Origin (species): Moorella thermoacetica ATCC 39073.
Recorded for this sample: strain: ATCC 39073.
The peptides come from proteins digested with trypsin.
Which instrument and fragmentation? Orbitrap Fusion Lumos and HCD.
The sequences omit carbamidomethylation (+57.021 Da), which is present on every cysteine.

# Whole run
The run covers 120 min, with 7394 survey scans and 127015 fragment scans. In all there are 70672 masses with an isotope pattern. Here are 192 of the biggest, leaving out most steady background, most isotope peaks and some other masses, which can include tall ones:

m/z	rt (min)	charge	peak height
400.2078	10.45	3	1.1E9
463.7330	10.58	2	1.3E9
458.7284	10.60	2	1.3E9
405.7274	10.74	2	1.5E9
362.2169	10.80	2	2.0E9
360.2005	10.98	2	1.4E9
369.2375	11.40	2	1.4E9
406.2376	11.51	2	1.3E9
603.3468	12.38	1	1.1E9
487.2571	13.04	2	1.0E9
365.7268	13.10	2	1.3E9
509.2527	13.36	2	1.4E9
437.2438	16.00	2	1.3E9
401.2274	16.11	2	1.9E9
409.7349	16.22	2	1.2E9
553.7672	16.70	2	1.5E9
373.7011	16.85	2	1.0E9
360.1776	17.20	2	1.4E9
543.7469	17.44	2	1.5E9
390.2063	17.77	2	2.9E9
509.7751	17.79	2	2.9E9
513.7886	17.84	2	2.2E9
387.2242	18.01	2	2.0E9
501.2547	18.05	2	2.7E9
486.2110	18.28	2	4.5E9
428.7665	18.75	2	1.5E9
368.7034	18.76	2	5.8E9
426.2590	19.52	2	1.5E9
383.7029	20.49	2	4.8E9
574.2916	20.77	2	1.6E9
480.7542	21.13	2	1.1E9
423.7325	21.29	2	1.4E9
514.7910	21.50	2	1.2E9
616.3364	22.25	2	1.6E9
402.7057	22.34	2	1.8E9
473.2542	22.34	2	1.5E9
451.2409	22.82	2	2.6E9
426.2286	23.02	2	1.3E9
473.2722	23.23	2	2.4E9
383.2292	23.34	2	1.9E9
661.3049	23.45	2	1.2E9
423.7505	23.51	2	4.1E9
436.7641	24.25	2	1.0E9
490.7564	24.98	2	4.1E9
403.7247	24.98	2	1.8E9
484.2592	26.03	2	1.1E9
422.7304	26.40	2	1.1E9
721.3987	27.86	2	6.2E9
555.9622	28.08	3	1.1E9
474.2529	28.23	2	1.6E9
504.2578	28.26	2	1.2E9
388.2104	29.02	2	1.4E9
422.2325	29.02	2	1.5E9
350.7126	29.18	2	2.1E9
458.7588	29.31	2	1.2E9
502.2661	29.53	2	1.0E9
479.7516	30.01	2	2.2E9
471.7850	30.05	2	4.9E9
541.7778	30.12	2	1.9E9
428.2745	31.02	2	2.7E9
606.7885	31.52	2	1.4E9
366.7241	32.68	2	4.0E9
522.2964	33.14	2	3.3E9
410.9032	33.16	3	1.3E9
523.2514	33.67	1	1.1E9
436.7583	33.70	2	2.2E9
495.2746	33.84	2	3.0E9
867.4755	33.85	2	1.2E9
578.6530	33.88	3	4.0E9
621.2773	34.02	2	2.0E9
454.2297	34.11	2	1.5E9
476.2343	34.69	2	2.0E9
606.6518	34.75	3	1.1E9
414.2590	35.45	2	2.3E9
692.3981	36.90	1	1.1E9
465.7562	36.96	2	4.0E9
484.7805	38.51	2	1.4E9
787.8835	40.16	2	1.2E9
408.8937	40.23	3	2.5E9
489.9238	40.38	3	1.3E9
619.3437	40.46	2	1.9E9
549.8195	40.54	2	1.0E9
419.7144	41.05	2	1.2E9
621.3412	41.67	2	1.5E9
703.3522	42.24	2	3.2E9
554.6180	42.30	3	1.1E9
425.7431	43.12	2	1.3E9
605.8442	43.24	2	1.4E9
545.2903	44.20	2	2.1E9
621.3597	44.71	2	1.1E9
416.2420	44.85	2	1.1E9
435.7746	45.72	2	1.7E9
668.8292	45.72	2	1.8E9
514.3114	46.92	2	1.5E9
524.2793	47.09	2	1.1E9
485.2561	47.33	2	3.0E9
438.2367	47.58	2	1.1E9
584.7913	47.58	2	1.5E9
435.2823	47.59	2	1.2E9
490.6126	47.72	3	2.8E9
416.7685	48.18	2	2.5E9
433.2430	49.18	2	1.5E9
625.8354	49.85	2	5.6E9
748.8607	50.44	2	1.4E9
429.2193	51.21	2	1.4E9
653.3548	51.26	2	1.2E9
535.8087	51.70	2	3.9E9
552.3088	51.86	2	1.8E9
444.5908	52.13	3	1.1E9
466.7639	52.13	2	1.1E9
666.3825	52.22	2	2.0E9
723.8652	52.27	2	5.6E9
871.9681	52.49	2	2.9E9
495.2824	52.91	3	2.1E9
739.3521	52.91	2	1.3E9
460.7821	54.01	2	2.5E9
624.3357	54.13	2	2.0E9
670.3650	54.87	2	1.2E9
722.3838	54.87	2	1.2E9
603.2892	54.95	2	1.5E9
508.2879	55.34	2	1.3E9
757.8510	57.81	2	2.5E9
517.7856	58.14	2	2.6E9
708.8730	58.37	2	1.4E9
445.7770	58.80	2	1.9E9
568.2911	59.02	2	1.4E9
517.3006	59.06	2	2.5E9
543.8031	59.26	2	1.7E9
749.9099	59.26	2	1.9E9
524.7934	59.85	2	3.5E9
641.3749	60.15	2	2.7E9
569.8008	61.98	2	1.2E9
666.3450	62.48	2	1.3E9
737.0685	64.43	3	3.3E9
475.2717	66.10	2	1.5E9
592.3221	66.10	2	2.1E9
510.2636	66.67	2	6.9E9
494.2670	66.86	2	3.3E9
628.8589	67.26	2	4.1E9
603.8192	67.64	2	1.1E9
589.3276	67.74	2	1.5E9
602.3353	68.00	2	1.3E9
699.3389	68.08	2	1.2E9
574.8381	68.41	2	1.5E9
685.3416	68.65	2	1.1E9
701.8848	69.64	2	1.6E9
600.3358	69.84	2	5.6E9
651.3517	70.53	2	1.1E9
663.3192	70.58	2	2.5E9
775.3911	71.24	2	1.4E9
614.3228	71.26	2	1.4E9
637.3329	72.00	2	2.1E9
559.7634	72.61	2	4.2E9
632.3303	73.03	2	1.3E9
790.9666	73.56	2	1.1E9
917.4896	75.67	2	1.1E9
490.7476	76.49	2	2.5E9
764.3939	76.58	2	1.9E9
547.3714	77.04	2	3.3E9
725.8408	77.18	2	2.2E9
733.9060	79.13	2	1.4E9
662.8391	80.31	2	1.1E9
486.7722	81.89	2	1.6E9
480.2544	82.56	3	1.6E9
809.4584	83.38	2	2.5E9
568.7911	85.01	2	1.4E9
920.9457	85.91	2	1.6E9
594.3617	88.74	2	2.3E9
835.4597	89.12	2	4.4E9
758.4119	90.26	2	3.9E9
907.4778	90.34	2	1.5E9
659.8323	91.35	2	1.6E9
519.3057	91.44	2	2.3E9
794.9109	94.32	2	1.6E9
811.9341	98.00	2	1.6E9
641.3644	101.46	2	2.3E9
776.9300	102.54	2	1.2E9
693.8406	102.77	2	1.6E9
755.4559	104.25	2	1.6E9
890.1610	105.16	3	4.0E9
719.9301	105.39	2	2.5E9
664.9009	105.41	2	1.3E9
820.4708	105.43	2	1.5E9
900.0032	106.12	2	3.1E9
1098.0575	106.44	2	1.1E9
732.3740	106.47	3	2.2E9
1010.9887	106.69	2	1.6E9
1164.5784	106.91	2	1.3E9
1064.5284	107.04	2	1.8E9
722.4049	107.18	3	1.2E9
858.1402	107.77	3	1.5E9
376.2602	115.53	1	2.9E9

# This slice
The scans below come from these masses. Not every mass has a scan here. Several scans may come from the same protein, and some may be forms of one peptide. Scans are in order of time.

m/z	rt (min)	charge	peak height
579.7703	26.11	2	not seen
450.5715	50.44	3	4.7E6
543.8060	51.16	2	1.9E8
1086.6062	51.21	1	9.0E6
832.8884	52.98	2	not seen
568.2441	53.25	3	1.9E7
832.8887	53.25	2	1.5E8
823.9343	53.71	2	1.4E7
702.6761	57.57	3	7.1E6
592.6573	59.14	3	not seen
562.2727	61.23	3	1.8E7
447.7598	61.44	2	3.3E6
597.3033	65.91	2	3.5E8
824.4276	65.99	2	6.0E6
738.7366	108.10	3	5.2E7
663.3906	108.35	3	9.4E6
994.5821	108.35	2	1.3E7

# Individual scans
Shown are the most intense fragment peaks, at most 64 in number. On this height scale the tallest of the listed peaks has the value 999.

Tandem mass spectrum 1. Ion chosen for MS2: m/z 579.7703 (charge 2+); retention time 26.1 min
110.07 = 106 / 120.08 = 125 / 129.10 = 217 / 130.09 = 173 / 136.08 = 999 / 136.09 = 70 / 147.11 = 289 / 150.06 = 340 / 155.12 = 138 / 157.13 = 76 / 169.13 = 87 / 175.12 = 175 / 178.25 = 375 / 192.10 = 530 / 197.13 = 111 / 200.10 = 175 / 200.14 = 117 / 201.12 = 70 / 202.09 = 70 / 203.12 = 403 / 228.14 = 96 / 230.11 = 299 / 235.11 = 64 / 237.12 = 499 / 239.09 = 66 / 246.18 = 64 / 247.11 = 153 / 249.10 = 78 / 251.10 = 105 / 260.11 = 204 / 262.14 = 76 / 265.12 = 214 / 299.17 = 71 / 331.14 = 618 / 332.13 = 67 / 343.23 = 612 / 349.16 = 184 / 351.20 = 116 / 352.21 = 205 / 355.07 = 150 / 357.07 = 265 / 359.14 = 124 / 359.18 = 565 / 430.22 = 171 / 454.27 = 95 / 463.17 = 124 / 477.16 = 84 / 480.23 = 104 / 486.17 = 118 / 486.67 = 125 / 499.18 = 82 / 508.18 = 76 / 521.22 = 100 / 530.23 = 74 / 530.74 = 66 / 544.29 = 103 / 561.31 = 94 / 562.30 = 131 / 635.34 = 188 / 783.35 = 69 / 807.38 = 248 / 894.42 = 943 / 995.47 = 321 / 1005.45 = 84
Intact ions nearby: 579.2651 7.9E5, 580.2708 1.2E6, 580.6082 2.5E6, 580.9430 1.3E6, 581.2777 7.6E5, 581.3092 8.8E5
Fragment assignments:
y(1): 147.11
y(2): 246.18
y(3): 343.23
y(5): 635.34
y(8): 894.42
y(9): 995.47
b(2): 265.12
y(1)-H2O: 129.10
y(1)-NH3: 130.09
y(4)-H2O: 454.27
b(2)-H2O: 247.11
a(2): 237.12
immonium Y: 136.08
Ranked matches:
- YTSGDYEPVK (high, 99%)

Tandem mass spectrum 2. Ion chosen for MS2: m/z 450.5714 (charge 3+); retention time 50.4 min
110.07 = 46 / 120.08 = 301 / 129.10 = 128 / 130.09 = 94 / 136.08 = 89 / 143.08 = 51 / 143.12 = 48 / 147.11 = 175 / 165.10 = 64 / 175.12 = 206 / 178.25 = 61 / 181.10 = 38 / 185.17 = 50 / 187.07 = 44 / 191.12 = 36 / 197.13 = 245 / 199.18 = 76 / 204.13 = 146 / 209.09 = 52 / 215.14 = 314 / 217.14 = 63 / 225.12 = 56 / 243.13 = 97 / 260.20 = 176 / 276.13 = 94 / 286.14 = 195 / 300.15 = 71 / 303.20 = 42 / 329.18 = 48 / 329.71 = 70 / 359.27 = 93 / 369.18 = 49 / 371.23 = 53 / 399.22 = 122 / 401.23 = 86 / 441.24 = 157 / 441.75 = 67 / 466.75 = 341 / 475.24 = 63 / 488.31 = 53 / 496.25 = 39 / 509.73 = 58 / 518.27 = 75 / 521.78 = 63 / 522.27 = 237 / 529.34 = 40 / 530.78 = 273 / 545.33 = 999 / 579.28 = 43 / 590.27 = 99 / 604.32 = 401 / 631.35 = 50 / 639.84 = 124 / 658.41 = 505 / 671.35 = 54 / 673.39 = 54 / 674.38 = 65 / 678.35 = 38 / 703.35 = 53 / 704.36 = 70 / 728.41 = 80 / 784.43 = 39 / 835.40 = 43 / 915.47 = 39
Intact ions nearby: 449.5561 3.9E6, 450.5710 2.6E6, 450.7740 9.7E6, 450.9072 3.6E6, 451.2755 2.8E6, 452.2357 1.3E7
Fragment assignments:
y(1): 175.12
y(6) 2+: 401.23
y(7) 2+: 466.75
y(8) 2+: 530.78
y(9) 2+: 604.32
y(10) 2+: 639.84
b(2): 143.08
y(5)-NH3: 671.35
y(6)-NH3: 784.43
y(7)-NH3: 915.47
y(8)-H2O 2+: 521.78
y(8)-NH3 2+: 522.27
immonium F: 120.08
Ranked matches:
- AAFQMIEEVRR (high, 99%)
Another precursor seems to contribute: ELIGEVIK (2+), giving y(1) 147.11, b(2) 243.13, y(2) 260.20, y(3) 359.27, y(4) 488.31, y(5) 545.33, y(6) 658.41

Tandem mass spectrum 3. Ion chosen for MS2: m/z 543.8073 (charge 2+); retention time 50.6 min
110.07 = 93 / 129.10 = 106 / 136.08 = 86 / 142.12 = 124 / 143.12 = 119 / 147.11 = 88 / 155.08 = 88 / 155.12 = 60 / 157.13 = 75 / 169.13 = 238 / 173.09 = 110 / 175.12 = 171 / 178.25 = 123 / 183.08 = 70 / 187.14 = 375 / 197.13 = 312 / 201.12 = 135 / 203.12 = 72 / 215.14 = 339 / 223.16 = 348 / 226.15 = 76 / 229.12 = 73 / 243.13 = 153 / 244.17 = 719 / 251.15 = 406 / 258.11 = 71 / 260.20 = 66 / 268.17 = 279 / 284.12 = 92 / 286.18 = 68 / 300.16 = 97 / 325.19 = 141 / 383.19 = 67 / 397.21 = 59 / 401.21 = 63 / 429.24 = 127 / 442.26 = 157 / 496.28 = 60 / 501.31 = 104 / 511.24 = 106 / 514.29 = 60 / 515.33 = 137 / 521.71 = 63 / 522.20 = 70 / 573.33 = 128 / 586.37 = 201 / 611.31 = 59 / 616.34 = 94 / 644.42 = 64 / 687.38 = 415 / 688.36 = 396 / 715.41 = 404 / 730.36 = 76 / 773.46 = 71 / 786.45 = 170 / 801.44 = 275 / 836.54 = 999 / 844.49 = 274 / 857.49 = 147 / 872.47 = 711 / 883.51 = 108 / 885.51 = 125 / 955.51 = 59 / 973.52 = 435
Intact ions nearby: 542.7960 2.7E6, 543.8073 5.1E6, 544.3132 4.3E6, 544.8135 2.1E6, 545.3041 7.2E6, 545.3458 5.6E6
Fragment assignments:
y(1): 147.11
y(2): 244.17
y(5): 573.33
y(6): 688.36
y(7): 801.44
y(8): 872.47
y(9): 973.52
b(2): 215.14
b(3): 286.18
b(5): 514.29
y(1)-H2O: 129.10
y(2)-H2O: 226.15
y(9)-H2O: 955.51
b(2)-H2O: 197.13
b(3)-H2O: 268.17
b(5)-H2O: 496.28
a(2): 187.14
internal AID: 300.16
internal TAID: 401.21
Ranked matches:
- ITAIDLTDPK (high, 99%)

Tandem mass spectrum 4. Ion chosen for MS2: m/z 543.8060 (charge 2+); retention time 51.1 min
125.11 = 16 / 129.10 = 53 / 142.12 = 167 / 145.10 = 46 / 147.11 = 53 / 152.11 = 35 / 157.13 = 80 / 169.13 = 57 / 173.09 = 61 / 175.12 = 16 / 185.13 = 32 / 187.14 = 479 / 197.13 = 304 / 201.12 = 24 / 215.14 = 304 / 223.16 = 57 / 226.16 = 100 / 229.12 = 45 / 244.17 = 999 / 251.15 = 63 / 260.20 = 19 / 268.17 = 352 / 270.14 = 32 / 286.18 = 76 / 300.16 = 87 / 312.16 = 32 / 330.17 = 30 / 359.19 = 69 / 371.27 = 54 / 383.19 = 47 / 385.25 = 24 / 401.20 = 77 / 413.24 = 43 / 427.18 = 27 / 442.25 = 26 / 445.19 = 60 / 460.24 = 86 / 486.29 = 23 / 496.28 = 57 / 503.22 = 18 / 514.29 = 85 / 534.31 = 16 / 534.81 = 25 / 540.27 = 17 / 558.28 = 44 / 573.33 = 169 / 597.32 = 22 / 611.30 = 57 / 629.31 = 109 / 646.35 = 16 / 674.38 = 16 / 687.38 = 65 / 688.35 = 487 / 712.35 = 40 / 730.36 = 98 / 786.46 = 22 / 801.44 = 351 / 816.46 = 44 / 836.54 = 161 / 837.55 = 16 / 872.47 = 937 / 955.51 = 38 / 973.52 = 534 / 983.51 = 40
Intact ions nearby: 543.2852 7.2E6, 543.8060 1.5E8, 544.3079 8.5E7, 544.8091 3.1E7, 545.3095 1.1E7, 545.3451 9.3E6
The same precursor as scan 3 and at about the same time. Recurring here: that scan's b(5), y(1), y(2), y(5), y(6), y(7), y(8) and y(9).
Fragment assignments:
y(1): 147.11
y(2): 244.17
y(3): 359.19
y(4): 460.24
y(5): 573.33
y(6): 688.35
y(7): 801.44
y(8): 872.47
y(9): 973.52
b(2): 215.14
b(3): 286.18
b(5): 514.29
y(1)-H2O: 129.10
y(2)-H2O: 226.16
y(9)-H2O: 955.51
b(2)-H2O: 197.13
b(3)-H2O: 268.17
b(5)-H2O: 496.28
a(2): 187.14
a(5): 486.29
internal TA-CO: 145.10
internal AI-CO: 157.13
internal TA: 173.09
internal AI: 185.13
internal ID-CO: 201.12
internal ID: 229.12
internal AID: 300.16
internal DLT-H2O: 312.16
internal DLT: 330.17
internal TAID: 401.20
internal AIDL: 413.24
internal DLTD: 445.19
Ranked matches:
- ITAIDLTDPK (high, 99%)

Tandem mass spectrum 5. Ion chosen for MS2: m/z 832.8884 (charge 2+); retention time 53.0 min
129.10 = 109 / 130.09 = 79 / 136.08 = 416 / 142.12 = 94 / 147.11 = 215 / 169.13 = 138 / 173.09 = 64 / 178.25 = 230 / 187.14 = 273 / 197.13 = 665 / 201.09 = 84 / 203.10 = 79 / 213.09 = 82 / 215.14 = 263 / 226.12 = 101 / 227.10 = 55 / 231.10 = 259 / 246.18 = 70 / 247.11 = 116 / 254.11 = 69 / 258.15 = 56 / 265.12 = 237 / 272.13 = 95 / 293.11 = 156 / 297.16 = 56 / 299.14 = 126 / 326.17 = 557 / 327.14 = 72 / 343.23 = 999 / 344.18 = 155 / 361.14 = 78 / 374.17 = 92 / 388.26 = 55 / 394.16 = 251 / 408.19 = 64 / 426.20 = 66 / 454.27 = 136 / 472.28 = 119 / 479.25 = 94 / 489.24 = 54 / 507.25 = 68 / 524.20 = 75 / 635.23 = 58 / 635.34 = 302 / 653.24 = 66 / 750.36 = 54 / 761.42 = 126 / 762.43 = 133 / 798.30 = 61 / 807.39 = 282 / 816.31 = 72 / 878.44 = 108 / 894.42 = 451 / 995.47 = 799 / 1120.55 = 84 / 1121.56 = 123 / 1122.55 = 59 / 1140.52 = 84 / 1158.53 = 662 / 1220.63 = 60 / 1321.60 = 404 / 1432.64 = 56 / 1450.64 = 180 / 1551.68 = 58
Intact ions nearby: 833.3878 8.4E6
Against scan 1, this peptide measures about 506.24 Da heavier. The peaks in common include that scan's y(1), y(2), y(3), y(5), y(8) and y(9).
Fragment assignments:
y(1): 147.11
y(2): 246.18
y(3): 343.23
y(4): 472.28
y(5): 635.34
y(6): 750.36
y(7): 807.39
y(8): 894.42
y(9): 995.47
y(10): 1158.53
y(11): 1321.60
y(12): 1450.64
y(13): 1551.68
b(2): 215.14
b(3): 344.18
b(4): 507.25
y(1)-H2O: 129.10
y(1)-NH3: 130.09
y(4)-H2O: 454.27
y(10)-H2O: 1140.52
y(12)-H2O: 1432.64
b(2)-H2O: 197.13
b(3)-H2O: 326.17
b(4)-H2O: 489.24
a(2): 187.14
a(4): 479.25
internal TE-CO: 203.10
internal TE-H2O: 213.09
internal EP: 227.10
internal TE: 231.10
internal YT-H2O: 247.11
internal YT: 265.12
internal EY: 293.11
internal YY-CO: 299.14
internal YY: 327.14
internal TSGD: 361.14
internal TEY: 394.16
immonium Y: 136.08
Ranked matches:
- ITEYYTSGDYEPVK (high, 99%)

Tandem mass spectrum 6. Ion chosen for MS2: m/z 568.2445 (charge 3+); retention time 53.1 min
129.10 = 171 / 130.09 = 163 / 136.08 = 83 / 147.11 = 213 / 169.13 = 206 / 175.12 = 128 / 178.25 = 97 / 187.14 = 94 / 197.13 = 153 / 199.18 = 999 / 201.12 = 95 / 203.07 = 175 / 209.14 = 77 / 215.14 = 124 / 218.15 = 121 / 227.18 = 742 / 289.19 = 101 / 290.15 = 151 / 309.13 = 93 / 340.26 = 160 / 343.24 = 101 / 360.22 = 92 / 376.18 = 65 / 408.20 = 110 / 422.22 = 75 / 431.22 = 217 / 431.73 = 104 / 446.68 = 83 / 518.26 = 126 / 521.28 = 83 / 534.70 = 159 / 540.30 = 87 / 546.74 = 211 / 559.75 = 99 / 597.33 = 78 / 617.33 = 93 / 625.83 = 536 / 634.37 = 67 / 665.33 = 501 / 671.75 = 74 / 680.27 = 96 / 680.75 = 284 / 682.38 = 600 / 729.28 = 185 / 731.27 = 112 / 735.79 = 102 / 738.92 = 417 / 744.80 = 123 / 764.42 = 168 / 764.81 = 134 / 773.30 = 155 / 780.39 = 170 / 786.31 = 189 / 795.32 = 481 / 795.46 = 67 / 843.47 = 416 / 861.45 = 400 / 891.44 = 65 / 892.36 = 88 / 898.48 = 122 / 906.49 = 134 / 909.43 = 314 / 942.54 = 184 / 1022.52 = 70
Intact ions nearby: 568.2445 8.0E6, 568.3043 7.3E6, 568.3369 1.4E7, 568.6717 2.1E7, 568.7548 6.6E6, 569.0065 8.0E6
Fragment assignments:
y(1): 147.11
y(3): 343.24
y(11) 2+: 680.27
y(12) 2+: 744.80
y(13) 2+: 795.32
b(2): 215.14
y(1)-H2O: 129.10
y(1)-NH3: 130.09
y(5)-H2O: 617.33
y(12)-H2O 2+: 735.79
y(13)-H2O 2+: 786.31
b(2)-H2O: 197.13
a(2): 187.14
immonium Y: 136.08
Ranked matches:
- ITEYYTSGDYEPVK with a calcium ion in place of two protons (+37.947 Da); the site is not settled (low, 40%)

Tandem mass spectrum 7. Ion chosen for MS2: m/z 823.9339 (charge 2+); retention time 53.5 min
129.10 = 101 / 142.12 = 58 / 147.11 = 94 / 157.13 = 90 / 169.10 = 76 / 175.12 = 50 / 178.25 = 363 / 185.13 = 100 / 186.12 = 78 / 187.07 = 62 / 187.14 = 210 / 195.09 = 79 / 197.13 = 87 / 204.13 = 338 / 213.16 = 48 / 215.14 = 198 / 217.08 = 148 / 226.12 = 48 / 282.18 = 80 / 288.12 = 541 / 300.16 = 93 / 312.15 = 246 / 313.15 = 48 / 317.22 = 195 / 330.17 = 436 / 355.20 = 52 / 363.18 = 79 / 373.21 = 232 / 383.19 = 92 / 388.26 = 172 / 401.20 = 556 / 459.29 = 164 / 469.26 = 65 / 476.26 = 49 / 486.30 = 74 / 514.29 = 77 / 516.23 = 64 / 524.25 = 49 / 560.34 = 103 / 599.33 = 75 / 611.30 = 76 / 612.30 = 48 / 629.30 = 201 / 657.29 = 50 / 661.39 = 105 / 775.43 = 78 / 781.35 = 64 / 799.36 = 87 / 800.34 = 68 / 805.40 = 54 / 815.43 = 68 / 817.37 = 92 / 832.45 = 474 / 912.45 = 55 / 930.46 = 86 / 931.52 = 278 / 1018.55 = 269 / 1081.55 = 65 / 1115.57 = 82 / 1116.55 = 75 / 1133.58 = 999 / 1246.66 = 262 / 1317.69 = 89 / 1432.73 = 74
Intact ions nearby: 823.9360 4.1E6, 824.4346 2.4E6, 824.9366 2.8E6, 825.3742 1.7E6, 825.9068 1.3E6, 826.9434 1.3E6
Fragment assignments:
y(1): 147.11
y(2): 204.13
y(3): 317.22
y(4): 388.26
y(5): 459.29
y(6): 560.34
y(7): 661.39
y(8): 775.43
y(9): 832.45
y(10): 931.52
y(11): 1018.55
y(12): 1133.58
y(13): 1246.66
y(14): 1317.69
y(15): 1432.73
b(2): 215.14
b(3): 330.17
b(4): 401.20
b(5): 514.29
y(1)-H2O: 129.10
y(2)-H2O: 186.12
y(12)-H2O: 1115.57
y(12)-NH3: 1116.55
b(2)-H2O: 197.13
b(3)-H2O: 312.15
b(4)-H2O: 383.19
b(6)-H2O: 611.30
a(2): 187.14
a(4): 373.21
a(5): 486.30
internal AL-CO: 157.13
internal AL: 185.13
internal DA: 187.07
internal TD: 217.08
internal TDA: 288.12
internal DAL: 300.16
Ranked matches:
- ITDALDSVGNTTAAIGK (high, 99%)

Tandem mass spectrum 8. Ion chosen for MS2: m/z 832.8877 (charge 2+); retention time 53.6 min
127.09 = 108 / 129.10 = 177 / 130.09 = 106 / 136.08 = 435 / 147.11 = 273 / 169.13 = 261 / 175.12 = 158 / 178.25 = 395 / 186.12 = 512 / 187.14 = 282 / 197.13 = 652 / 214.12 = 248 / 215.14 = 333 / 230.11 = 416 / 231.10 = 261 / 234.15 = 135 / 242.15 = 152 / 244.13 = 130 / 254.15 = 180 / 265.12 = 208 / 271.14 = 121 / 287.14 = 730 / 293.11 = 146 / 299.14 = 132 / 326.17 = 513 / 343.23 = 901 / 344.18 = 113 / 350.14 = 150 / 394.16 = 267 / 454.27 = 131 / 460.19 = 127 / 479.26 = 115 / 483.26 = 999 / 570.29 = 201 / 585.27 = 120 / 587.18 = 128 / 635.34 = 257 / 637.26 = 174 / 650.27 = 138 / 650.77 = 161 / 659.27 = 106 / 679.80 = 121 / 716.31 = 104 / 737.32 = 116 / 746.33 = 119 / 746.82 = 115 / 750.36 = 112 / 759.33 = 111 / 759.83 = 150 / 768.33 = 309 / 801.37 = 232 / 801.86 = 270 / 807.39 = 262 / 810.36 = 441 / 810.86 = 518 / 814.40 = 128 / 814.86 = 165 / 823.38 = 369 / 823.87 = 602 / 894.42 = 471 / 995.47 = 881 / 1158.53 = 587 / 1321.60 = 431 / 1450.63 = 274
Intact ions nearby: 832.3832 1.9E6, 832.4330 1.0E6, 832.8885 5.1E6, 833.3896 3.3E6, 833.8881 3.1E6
The same precursor as scan 5. The peaks in common include scan 5's y(5), y(6), y(7), y(8), y(9), y(10), y(11) and y(12).
Fragment assignments:
y(1): 147.11
y(3): 343.23
y(5): 635.34
y(6): 750.36
y(7): 807.39
y(8): 894.42
y(9): 995.47
y(10): 1158.53
y(11): 1321.60
y(12): 1450.63
b(2): 215.14
b(3): 344.18
y(1)-H2O: 129.10
y(1)-NH3: 130.09
y(4)-H2O: 454.27
b(2)-H2O: 197.13
b(3)-H2O: 326.17
a(2): 187.14
internal TE: 231.10
internal YT: 265.12
internal EY: 293.11
internal TEY: 394.16
immonium Y: 136.08
Ranked matches:
- ITEYYTSGDYEPVK (high, 99%)

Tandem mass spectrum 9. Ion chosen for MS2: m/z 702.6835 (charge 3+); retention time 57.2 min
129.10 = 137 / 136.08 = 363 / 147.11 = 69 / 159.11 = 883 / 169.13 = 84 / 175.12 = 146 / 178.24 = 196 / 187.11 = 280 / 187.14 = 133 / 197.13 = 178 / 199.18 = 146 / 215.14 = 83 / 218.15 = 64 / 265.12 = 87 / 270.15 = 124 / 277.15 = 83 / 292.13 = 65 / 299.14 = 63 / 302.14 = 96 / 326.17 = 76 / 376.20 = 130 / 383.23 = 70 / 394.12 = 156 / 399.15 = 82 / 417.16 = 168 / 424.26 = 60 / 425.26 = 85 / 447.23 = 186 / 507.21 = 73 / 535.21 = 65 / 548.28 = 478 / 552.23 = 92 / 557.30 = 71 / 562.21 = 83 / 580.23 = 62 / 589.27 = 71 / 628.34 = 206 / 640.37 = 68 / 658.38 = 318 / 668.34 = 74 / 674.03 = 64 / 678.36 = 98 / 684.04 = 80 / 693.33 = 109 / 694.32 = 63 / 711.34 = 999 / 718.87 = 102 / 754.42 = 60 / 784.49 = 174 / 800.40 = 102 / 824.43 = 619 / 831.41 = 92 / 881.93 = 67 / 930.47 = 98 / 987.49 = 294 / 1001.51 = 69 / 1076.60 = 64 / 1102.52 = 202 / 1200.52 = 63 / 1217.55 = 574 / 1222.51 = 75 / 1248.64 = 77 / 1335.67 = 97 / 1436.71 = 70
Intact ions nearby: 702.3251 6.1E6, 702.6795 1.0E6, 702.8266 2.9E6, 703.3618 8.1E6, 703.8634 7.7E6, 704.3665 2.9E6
Against scan 5, the neutral mass is about 441.27 Da heavier. Recurring here: scan 5's b(2) and y(1). Shifted by that mass: that scan's y(3) to 784.49 (y(7) here), y(5) to 1076.60 (y(9) here), y(7) to 1248.64 (y(11) here), y(8) to 1335.67 (y(12) here), y(9) to 1436.71 (y(13) here).
Fragment assignments:
y(1): 147.11
y(2): 218.15
y(7): 784.49
y(9): 1076.60
y(11): 1248.64
y(12): 1335.67
y(12) 2+: 668.34
y(13): 1436.71
y(13) 2+: 718.87
y(14) 2+: 800.40
y(15) 2+: 881.93
b(2): 215.14
y(1)-H2O: 129.10
b(2)-H2O: 197.13
b(3)-H2O: 326.17
a(2): 187.14
immonium Y: 136.08
Ranked matches:
- ITEYYTSGDYEPVKEIAK (high, 99%)

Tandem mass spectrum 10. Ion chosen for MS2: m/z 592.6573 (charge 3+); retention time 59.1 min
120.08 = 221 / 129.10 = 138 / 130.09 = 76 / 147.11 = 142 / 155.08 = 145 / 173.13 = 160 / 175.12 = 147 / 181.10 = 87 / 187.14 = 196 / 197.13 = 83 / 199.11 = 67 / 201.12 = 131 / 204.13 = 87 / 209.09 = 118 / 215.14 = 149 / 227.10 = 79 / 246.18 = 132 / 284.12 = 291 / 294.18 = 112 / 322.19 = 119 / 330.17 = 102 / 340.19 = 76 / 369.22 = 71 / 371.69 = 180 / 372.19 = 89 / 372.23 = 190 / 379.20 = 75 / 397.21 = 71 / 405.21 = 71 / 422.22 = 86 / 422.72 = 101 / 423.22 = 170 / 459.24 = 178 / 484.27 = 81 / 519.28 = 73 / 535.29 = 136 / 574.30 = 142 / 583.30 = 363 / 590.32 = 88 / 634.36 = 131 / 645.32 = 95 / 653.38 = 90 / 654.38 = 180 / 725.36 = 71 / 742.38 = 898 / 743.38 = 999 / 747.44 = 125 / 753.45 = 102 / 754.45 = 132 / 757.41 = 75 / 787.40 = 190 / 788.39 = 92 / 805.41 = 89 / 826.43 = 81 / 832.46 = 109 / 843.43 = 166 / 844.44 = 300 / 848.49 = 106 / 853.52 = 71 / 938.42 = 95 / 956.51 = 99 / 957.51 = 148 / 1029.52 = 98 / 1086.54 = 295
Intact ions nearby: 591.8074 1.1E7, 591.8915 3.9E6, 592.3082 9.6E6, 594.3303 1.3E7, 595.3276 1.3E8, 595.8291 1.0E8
Fragment assignments:
y(1): 147.11
y(2): 204.13
y(9): 832.46
b(7): 757.41
b(7) 2+: 379.20
b(8): 844.44
b(8) 2+: 422.72
y(1)-H2O: 129.10
y(1)-NH3: 130.09
y(7)-H2O 2+: 322.19
b(8)-H2O: 826.43
b(8) 2+ M+1: 423.22
Ranked matches:
- KITDALDSVGNTTAAIGK with an M+1 precursor (medium, 80%)

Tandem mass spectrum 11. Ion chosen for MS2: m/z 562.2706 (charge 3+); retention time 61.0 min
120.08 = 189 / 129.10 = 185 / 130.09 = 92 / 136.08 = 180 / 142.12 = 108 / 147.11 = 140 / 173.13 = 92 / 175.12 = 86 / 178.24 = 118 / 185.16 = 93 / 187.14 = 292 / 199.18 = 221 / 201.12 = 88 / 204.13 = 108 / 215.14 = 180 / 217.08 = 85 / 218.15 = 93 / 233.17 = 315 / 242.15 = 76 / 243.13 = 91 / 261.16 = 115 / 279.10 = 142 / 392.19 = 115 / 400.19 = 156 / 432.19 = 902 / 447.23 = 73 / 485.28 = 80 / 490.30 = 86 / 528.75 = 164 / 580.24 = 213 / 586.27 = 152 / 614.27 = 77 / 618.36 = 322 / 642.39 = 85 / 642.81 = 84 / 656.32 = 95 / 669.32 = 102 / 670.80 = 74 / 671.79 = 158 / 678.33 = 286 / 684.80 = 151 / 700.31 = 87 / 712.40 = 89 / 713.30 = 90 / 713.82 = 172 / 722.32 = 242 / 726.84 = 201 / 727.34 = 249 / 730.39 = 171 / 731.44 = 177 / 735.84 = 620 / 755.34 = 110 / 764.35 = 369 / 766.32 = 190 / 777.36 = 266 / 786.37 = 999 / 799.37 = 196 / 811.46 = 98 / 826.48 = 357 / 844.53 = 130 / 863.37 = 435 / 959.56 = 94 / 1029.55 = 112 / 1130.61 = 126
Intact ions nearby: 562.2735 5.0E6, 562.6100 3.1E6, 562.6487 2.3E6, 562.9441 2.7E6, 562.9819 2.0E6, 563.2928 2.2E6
Fragment assignments:
y(1): 147.11
y(2): 204.13
y(12) 2+: 586.27
y(13) 2+: 642.81
y(14) 2+: 678.33
y(15) 2+: 735.84
y(16) 2+: 786.37
b(2): 215.14
y(1)-H2O: 129.10
y(1)-NH3: 130.09
y(14)-H2O 2+: 669.32
y(15)-H2O 2+: 726.84
y(15)-NH3 2+: 727.34
y(16)-H2O 2+: 777.36
a(2): 187.14
internal AIG: 242.15
Ranked matches:
- ITDALDSVGNTTAAIGK, carrying a calcium ion in place of two protons (+37.947 Da) at an undetermined site (low, 40%)

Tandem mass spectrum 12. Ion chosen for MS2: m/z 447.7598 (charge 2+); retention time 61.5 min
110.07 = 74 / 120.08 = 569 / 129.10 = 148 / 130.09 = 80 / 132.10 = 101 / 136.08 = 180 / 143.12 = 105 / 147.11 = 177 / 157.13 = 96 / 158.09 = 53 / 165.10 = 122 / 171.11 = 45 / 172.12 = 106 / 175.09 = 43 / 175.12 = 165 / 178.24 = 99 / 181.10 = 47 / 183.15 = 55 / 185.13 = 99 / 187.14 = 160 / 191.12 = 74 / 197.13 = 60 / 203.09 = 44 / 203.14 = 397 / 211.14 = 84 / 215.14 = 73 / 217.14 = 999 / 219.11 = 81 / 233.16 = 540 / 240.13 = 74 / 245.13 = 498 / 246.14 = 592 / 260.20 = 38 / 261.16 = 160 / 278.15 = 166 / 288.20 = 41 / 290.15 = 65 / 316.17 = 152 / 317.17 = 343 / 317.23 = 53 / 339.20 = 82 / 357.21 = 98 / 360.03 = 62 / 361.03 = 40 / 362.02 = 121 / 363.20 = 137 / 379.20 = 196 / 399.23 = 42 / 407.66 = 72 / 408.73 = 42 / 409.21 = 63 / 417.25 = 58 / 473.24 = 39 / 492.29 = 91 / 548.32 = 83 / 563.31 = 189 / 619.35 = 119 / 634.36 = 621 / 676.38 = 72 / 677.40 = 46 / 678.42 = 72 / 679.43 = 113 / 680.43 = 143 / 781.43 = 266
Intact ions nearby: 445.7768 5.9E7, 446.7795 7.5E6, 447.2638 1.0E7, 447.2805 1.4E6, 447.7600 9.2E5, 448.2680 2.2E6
Fragment assignments:
y(1): 147.11
y(2): 278.15
y(3): 379.20
y(4): 492.29
y(6): 634.36
y(7): 781.43
b(2): 261.16
y(1)-H2O: 129.10
y(1)-NH3: 130.09
a(2): 233.16
internal FAA: 290.15
internal AALT: 357.21
immonium F: 120.08
Ranked matches:
- LFAALTMK (high, 99%)

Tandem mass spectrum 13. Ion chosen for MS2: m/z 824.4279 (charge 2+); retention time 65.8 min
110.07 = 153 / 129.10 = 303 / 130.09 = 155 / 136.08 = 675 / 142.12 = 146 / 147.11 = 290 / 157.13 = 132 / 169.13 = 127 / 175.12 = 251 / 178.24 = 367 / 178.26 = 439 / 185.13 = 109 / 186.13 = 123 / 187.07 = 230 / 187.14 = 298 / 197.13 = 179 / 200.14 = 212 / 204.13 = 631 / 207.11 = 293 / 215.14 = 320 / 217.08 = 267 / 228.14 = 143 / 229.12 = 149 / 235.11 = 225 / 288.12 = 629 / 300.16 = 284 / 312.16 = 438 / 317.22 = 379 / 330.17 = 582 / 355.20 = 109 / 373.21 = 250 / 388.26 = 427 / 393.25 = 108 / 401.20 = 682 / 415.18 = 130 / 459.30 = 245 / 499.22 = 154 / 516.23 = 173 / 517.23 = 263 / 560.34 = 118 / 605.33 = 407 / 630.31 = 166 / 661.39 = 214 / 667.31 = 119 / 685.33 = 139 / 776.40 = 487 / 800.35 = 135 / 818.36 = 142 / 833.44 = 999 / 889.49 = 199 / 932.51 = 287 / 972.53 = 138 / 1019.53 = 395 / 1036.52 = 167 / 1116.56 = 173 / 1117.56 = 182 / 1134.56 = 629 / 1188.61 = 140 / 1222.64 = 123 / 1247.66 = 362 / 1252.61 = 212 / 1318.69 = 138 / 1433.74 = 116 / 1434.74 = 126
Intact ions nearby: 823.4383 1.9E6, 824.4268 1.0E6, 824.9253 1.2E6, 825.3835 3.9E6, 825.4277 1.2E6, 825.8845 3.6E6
Against scan 7, the neutral mass is about 0.99 Da heavier. The peaks in common include that scan's b(4), y(1), y(2), y(3), y(4), y(5), y(6) and y(7). Moved by the same mass: scan 7's y(9) to 833.44, y(10) to 932.51, y(11) to 1019.53, y(12) to 1134.56, y(13) to 1247.66.
Fragment assignments:
y(1): 147.11
y(2): 204.13
y(3): 317.22
y(4): 388.26
y(5): 459.30
y(6): 560.34
y(7): 661.39
y(9): 833.44
y(10): 932.51
y(11): 1019.53
y(12): 1134.56
y(13): 1247.66
y(14): 1318.69
b(2): 215.14
b(3): 330.17
b(4): 401.20
y(1)-H2O: 129.10
y(1)-NH3: 130.09
y(2)-H2O: 186.13
y(12)-H2O: 1116.56
b(2)-H2O: 197.13
b(3)-H2O: 312.16
a(2): 187.14
a(4): 373.21
internal AL-CO: 157.13
internal AL: 185.13
internal DA: 187.07
internal TD: 217.08
internal LD: 229.12
internal TDA: 288.12
internal DAL: 300.16
internal DALD: 415.18
y(12)-H2O M+1: 1117.56
Ranked matches:
- ITDALDSVGN(deam)TTAAIGK (high, 98%)

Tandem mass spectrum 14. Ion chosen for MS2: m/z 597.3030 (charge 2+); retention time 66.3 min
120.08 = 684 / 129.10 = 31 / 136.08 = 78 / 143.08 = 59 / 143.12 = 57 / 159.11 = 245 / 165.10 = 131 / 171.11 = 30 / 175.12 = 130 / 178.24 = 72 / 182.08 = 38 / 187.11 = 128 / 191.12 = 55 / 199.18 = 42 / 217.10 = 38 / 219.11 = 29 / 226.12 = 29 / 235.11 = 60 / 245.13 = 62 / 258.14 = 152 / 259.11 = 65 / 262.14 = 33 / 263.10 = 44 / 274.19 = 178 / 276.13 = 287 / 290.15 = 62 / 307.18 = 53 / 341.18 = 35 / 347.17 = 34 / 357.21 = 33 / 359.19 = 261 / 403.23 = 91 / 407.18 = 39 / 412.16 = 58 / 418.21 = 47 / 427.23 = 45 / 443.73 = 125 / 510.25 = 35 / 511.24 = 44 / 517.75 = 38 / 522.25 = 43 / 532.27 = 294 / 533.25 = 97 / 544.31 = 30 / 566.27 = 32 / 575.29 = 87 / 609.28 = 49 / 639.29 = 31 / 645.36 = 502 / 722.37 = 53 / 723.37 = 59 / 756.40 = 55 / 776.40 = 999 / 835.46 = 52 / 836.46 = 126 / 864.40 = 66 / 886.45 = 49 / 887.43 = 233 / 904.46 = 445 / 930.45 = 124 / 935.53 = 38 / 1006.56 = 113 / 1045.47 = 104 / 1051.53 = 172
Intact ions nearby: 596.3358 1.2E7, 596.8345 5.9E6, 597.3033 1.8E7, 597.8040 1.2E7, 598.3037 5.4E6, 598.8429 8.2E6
Fragment assignments:
y(1): 175.12
y(2): 274.19
y(3): 403.23
y(4): 532.27
y(5): 645.36
y(6): 776.40
y(7): 904.46
y(8): 1051.53
b(2): 143.08
b(3): 290.15
b(4): 418.21
y(7)-H2O: 886.45
y(7)-NH3: 887.43
y(7)-H2O 2+: 443.73
y(8)-NH3 2+: 517.75
internal AF-CO: 191.12
internal AF: 219.11
internal MI: 245.13
internal FQ: 276.13
internal AFQ: 347.17
internal FQM: 407.18
immonium F: 120.08
Ranked matches:
- AAFQMIEEVR (high, 99%)
Another precursor seems to contribute: SVAVLLSYPDK (2+), giving b(2) 187.11, b(3) 258.14, y(2) 262.14, b(4) 357.21, y(3) 359.19, y(4) 522.25, y(6) 722.37, y(7) 835.46

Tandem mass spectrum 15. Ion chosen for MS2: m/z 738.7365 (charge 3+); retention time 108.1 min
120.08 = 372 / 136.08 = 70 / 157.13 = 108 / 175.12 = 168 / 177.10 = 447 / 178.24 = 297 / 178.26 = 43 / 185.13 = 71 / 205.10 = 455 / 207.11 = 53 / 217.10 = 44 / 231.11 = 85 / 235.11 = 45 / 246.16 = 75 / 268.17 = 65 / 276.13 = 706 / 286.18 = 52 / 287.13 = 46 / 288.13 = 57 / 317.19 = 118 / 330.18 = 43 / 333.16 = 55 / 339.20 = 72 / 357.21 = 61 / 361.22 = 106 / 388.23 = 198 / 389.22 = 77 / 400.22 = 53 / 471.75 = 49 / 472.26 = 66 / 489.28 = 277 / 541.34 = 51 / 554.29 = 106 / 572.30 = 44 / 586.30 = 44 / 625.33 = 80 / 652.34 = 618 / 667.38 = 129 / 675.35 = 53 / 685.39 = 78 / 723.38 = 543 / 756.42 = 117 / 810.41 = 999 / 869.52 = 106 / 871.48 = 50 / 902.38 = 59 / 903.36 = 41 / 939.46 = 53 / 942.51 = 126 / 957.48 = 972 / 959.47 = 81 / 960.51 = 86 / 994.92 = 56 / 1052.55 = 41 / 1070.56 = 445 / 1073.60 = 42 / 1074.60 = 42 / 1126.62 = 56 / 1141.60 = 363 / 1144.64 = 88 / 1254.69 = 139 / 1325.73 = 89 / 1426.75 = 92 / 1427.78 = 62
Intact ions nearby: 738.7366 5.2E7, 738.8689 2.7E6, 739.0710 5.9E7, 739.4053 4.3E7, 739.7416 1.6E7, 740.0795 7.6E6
Fragment assignments:
y(1): 175.12
y(2): 246.16
y(3): 317.19
y(4): 388.23
y(5): 489.28
y(6): 652.34
y(7): 723.38
y(8): 810.41
y(9): 957.48
y(10): 1070.56
y(11): 1141.60
y(12): 1254.69
y(13): 1325.73
b(2): 205.10
b(3): 276.13
b(4): 389.22
b(8): 675.35
b(11): 960.51
b(12): 1073.60
b(13): 1144.64
y(5)-NH3: 472.26
y(9)-H2O: 939.46
y(10)-H2O: 1052.55
b(7)-H2O: 586.30
b(10)-H2O: 871.48
b(11)-H2O: 942.51
b(13)-H2O: 1126.62
a(2): 177.10
a(4): 361.22
internal AI-CO: 157.13
internal AI: 185.13
internal FS-CO: 207.11
internal FS-H2O: 217.10
internal FS: 235.11
internal ALT-H2O: 268.17
internal ALT: 286.18
internal GSAA: 287.13
internal AALT: 357.21
immonium F: 120.08
immonium Y: 136.08
b(12) M+1: 1074.60
Ranked matches:
- GFAIGSAALTALALFSAYTAAAR (high, 99%)

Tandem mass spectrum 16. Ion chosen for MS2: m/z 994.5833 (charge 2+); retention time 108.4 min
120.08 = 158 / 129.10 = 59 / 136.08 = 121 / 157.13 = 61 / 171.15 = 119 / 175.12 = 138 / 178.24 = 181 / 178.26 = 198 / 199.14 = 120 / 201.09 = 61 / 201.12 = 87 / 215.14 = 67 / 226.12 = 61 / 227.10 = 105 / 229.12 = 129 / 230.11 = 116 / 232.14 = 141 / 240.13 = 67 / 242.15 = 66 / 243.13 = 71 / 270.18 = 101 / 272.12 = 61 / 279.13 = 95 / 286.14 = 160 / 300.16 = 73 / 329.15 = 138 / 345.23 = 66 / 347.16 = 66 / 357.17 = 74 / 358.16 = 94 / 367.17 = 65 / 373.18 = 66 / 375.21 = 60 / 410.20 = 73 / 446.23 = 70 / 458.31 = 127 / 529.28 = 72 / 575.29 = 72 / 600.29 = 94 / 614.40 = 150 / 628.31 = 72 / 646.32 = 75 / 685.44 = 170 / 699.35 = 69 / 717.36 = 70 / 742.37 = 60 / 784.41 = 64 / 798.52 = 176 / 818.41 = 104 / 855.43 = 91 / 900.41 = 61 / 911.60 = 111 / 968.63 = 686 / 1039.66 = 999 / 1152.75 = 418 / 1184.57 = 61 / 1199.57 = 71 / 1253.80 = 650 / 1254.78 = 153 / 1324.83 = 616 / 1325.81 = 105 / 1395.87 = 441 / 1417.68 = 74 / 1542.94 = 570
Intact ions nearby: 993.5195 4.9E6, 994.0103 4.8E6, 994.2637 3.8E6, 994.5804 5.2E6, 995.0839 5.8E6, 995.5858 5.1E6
Fragment assignments:
y(1): 175.12
y(2): 232.14
y(3): 345.23
y(4): 458.31
y(6): 614.40
y(7): 685.44
y(8): 798.52
y(9): 911.60
y(10): 968.63
y(11): 1039.66
y(12): 1152.75
y(13): 1253.80
y(14): 1324.83
y(15): 1395.87
y(16): 1542.94
b(4): 347.16
b(5): 446.23
b(3)-H2O: 272.12
b(4)-H2O: 329.15
b(6)-H2O: 575.29
b(7)-H2O: 646.32
b(8)-H2O: 717.36
b(9)-H2O: 818.41
internal TI: 215.14
internal IAG: 242.15
internal GVL: 270.18
internal GVFA: 375.21
immonium F: 120.08
Ranked matches:
- TSTGVFAATIAGLIAGVLIGR (high, 99%)

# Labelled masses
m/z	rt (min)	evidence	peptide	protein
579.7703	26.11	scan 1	YTSGDYEPVK	hppA1
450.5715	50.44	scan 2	AAFQMIEEVRR	hppA1
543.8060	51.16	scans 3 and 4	ITAIDLTDPK	hppA1
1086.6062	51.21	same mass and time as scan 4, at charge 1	ITAIDLTDPK	hppA1
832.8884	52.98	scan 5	ITEYYTSGDYEPVK	hppA1
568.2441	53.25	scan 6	ITEYYTSGDYEPVK and a calcium ion in place of two protons (+37.947 Da), position not fixed by the fragments (only a guess)	hppA1, if the peptide is right
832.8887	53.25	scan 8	ITEYYTSGDYEPVK	hppA1
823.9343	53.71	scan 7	ITDALDSVGNTTAAIGK	hppA1
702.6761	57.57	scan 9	ITEYYTSGDYEPVKEIAK	hppA1
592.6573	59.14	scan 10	KITDALDSVGNTTAAIGK with an M+1 precursor (uncertain)	hppA1, if the peptide is right
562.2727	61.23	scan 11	ITDALDSVGNTTAAIGK plus a calcium ion in place of two protons (+37.947 Da), site not determined (only a guess)	hppA1, if the peptide is right
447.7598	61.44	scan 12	LFAALTMK	hppA1
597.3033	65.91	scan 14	AAFQMIEEVR	hppA1
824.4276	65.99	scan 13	ITDALDSVGN(deam)TTAAIGK	hppA1
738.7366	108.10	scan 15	GFAIGSAALTALALFSAYTAAAR	hppA1
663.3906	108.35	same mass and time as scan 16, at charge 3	TSTGVFAATIAGLIAGVLIGR	hppA1
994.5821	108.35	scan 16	TSTGVFAATIAGLIAGVLIGR	hppA1

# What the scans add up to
- Scans 1, 2, 3, 4, 5, 7, 8, 9, 12, 13, 14, 15 and 16: 10 peptides of Putative K(+)-stimulated pyrophosphate-energized sodium pump 1 (hppA1, Q2RIS7). These scans cover residues 318-356, 443-492, 506-513 and 518-528 of its 672 residues. Scans 6, 10 and 11 may belong here too.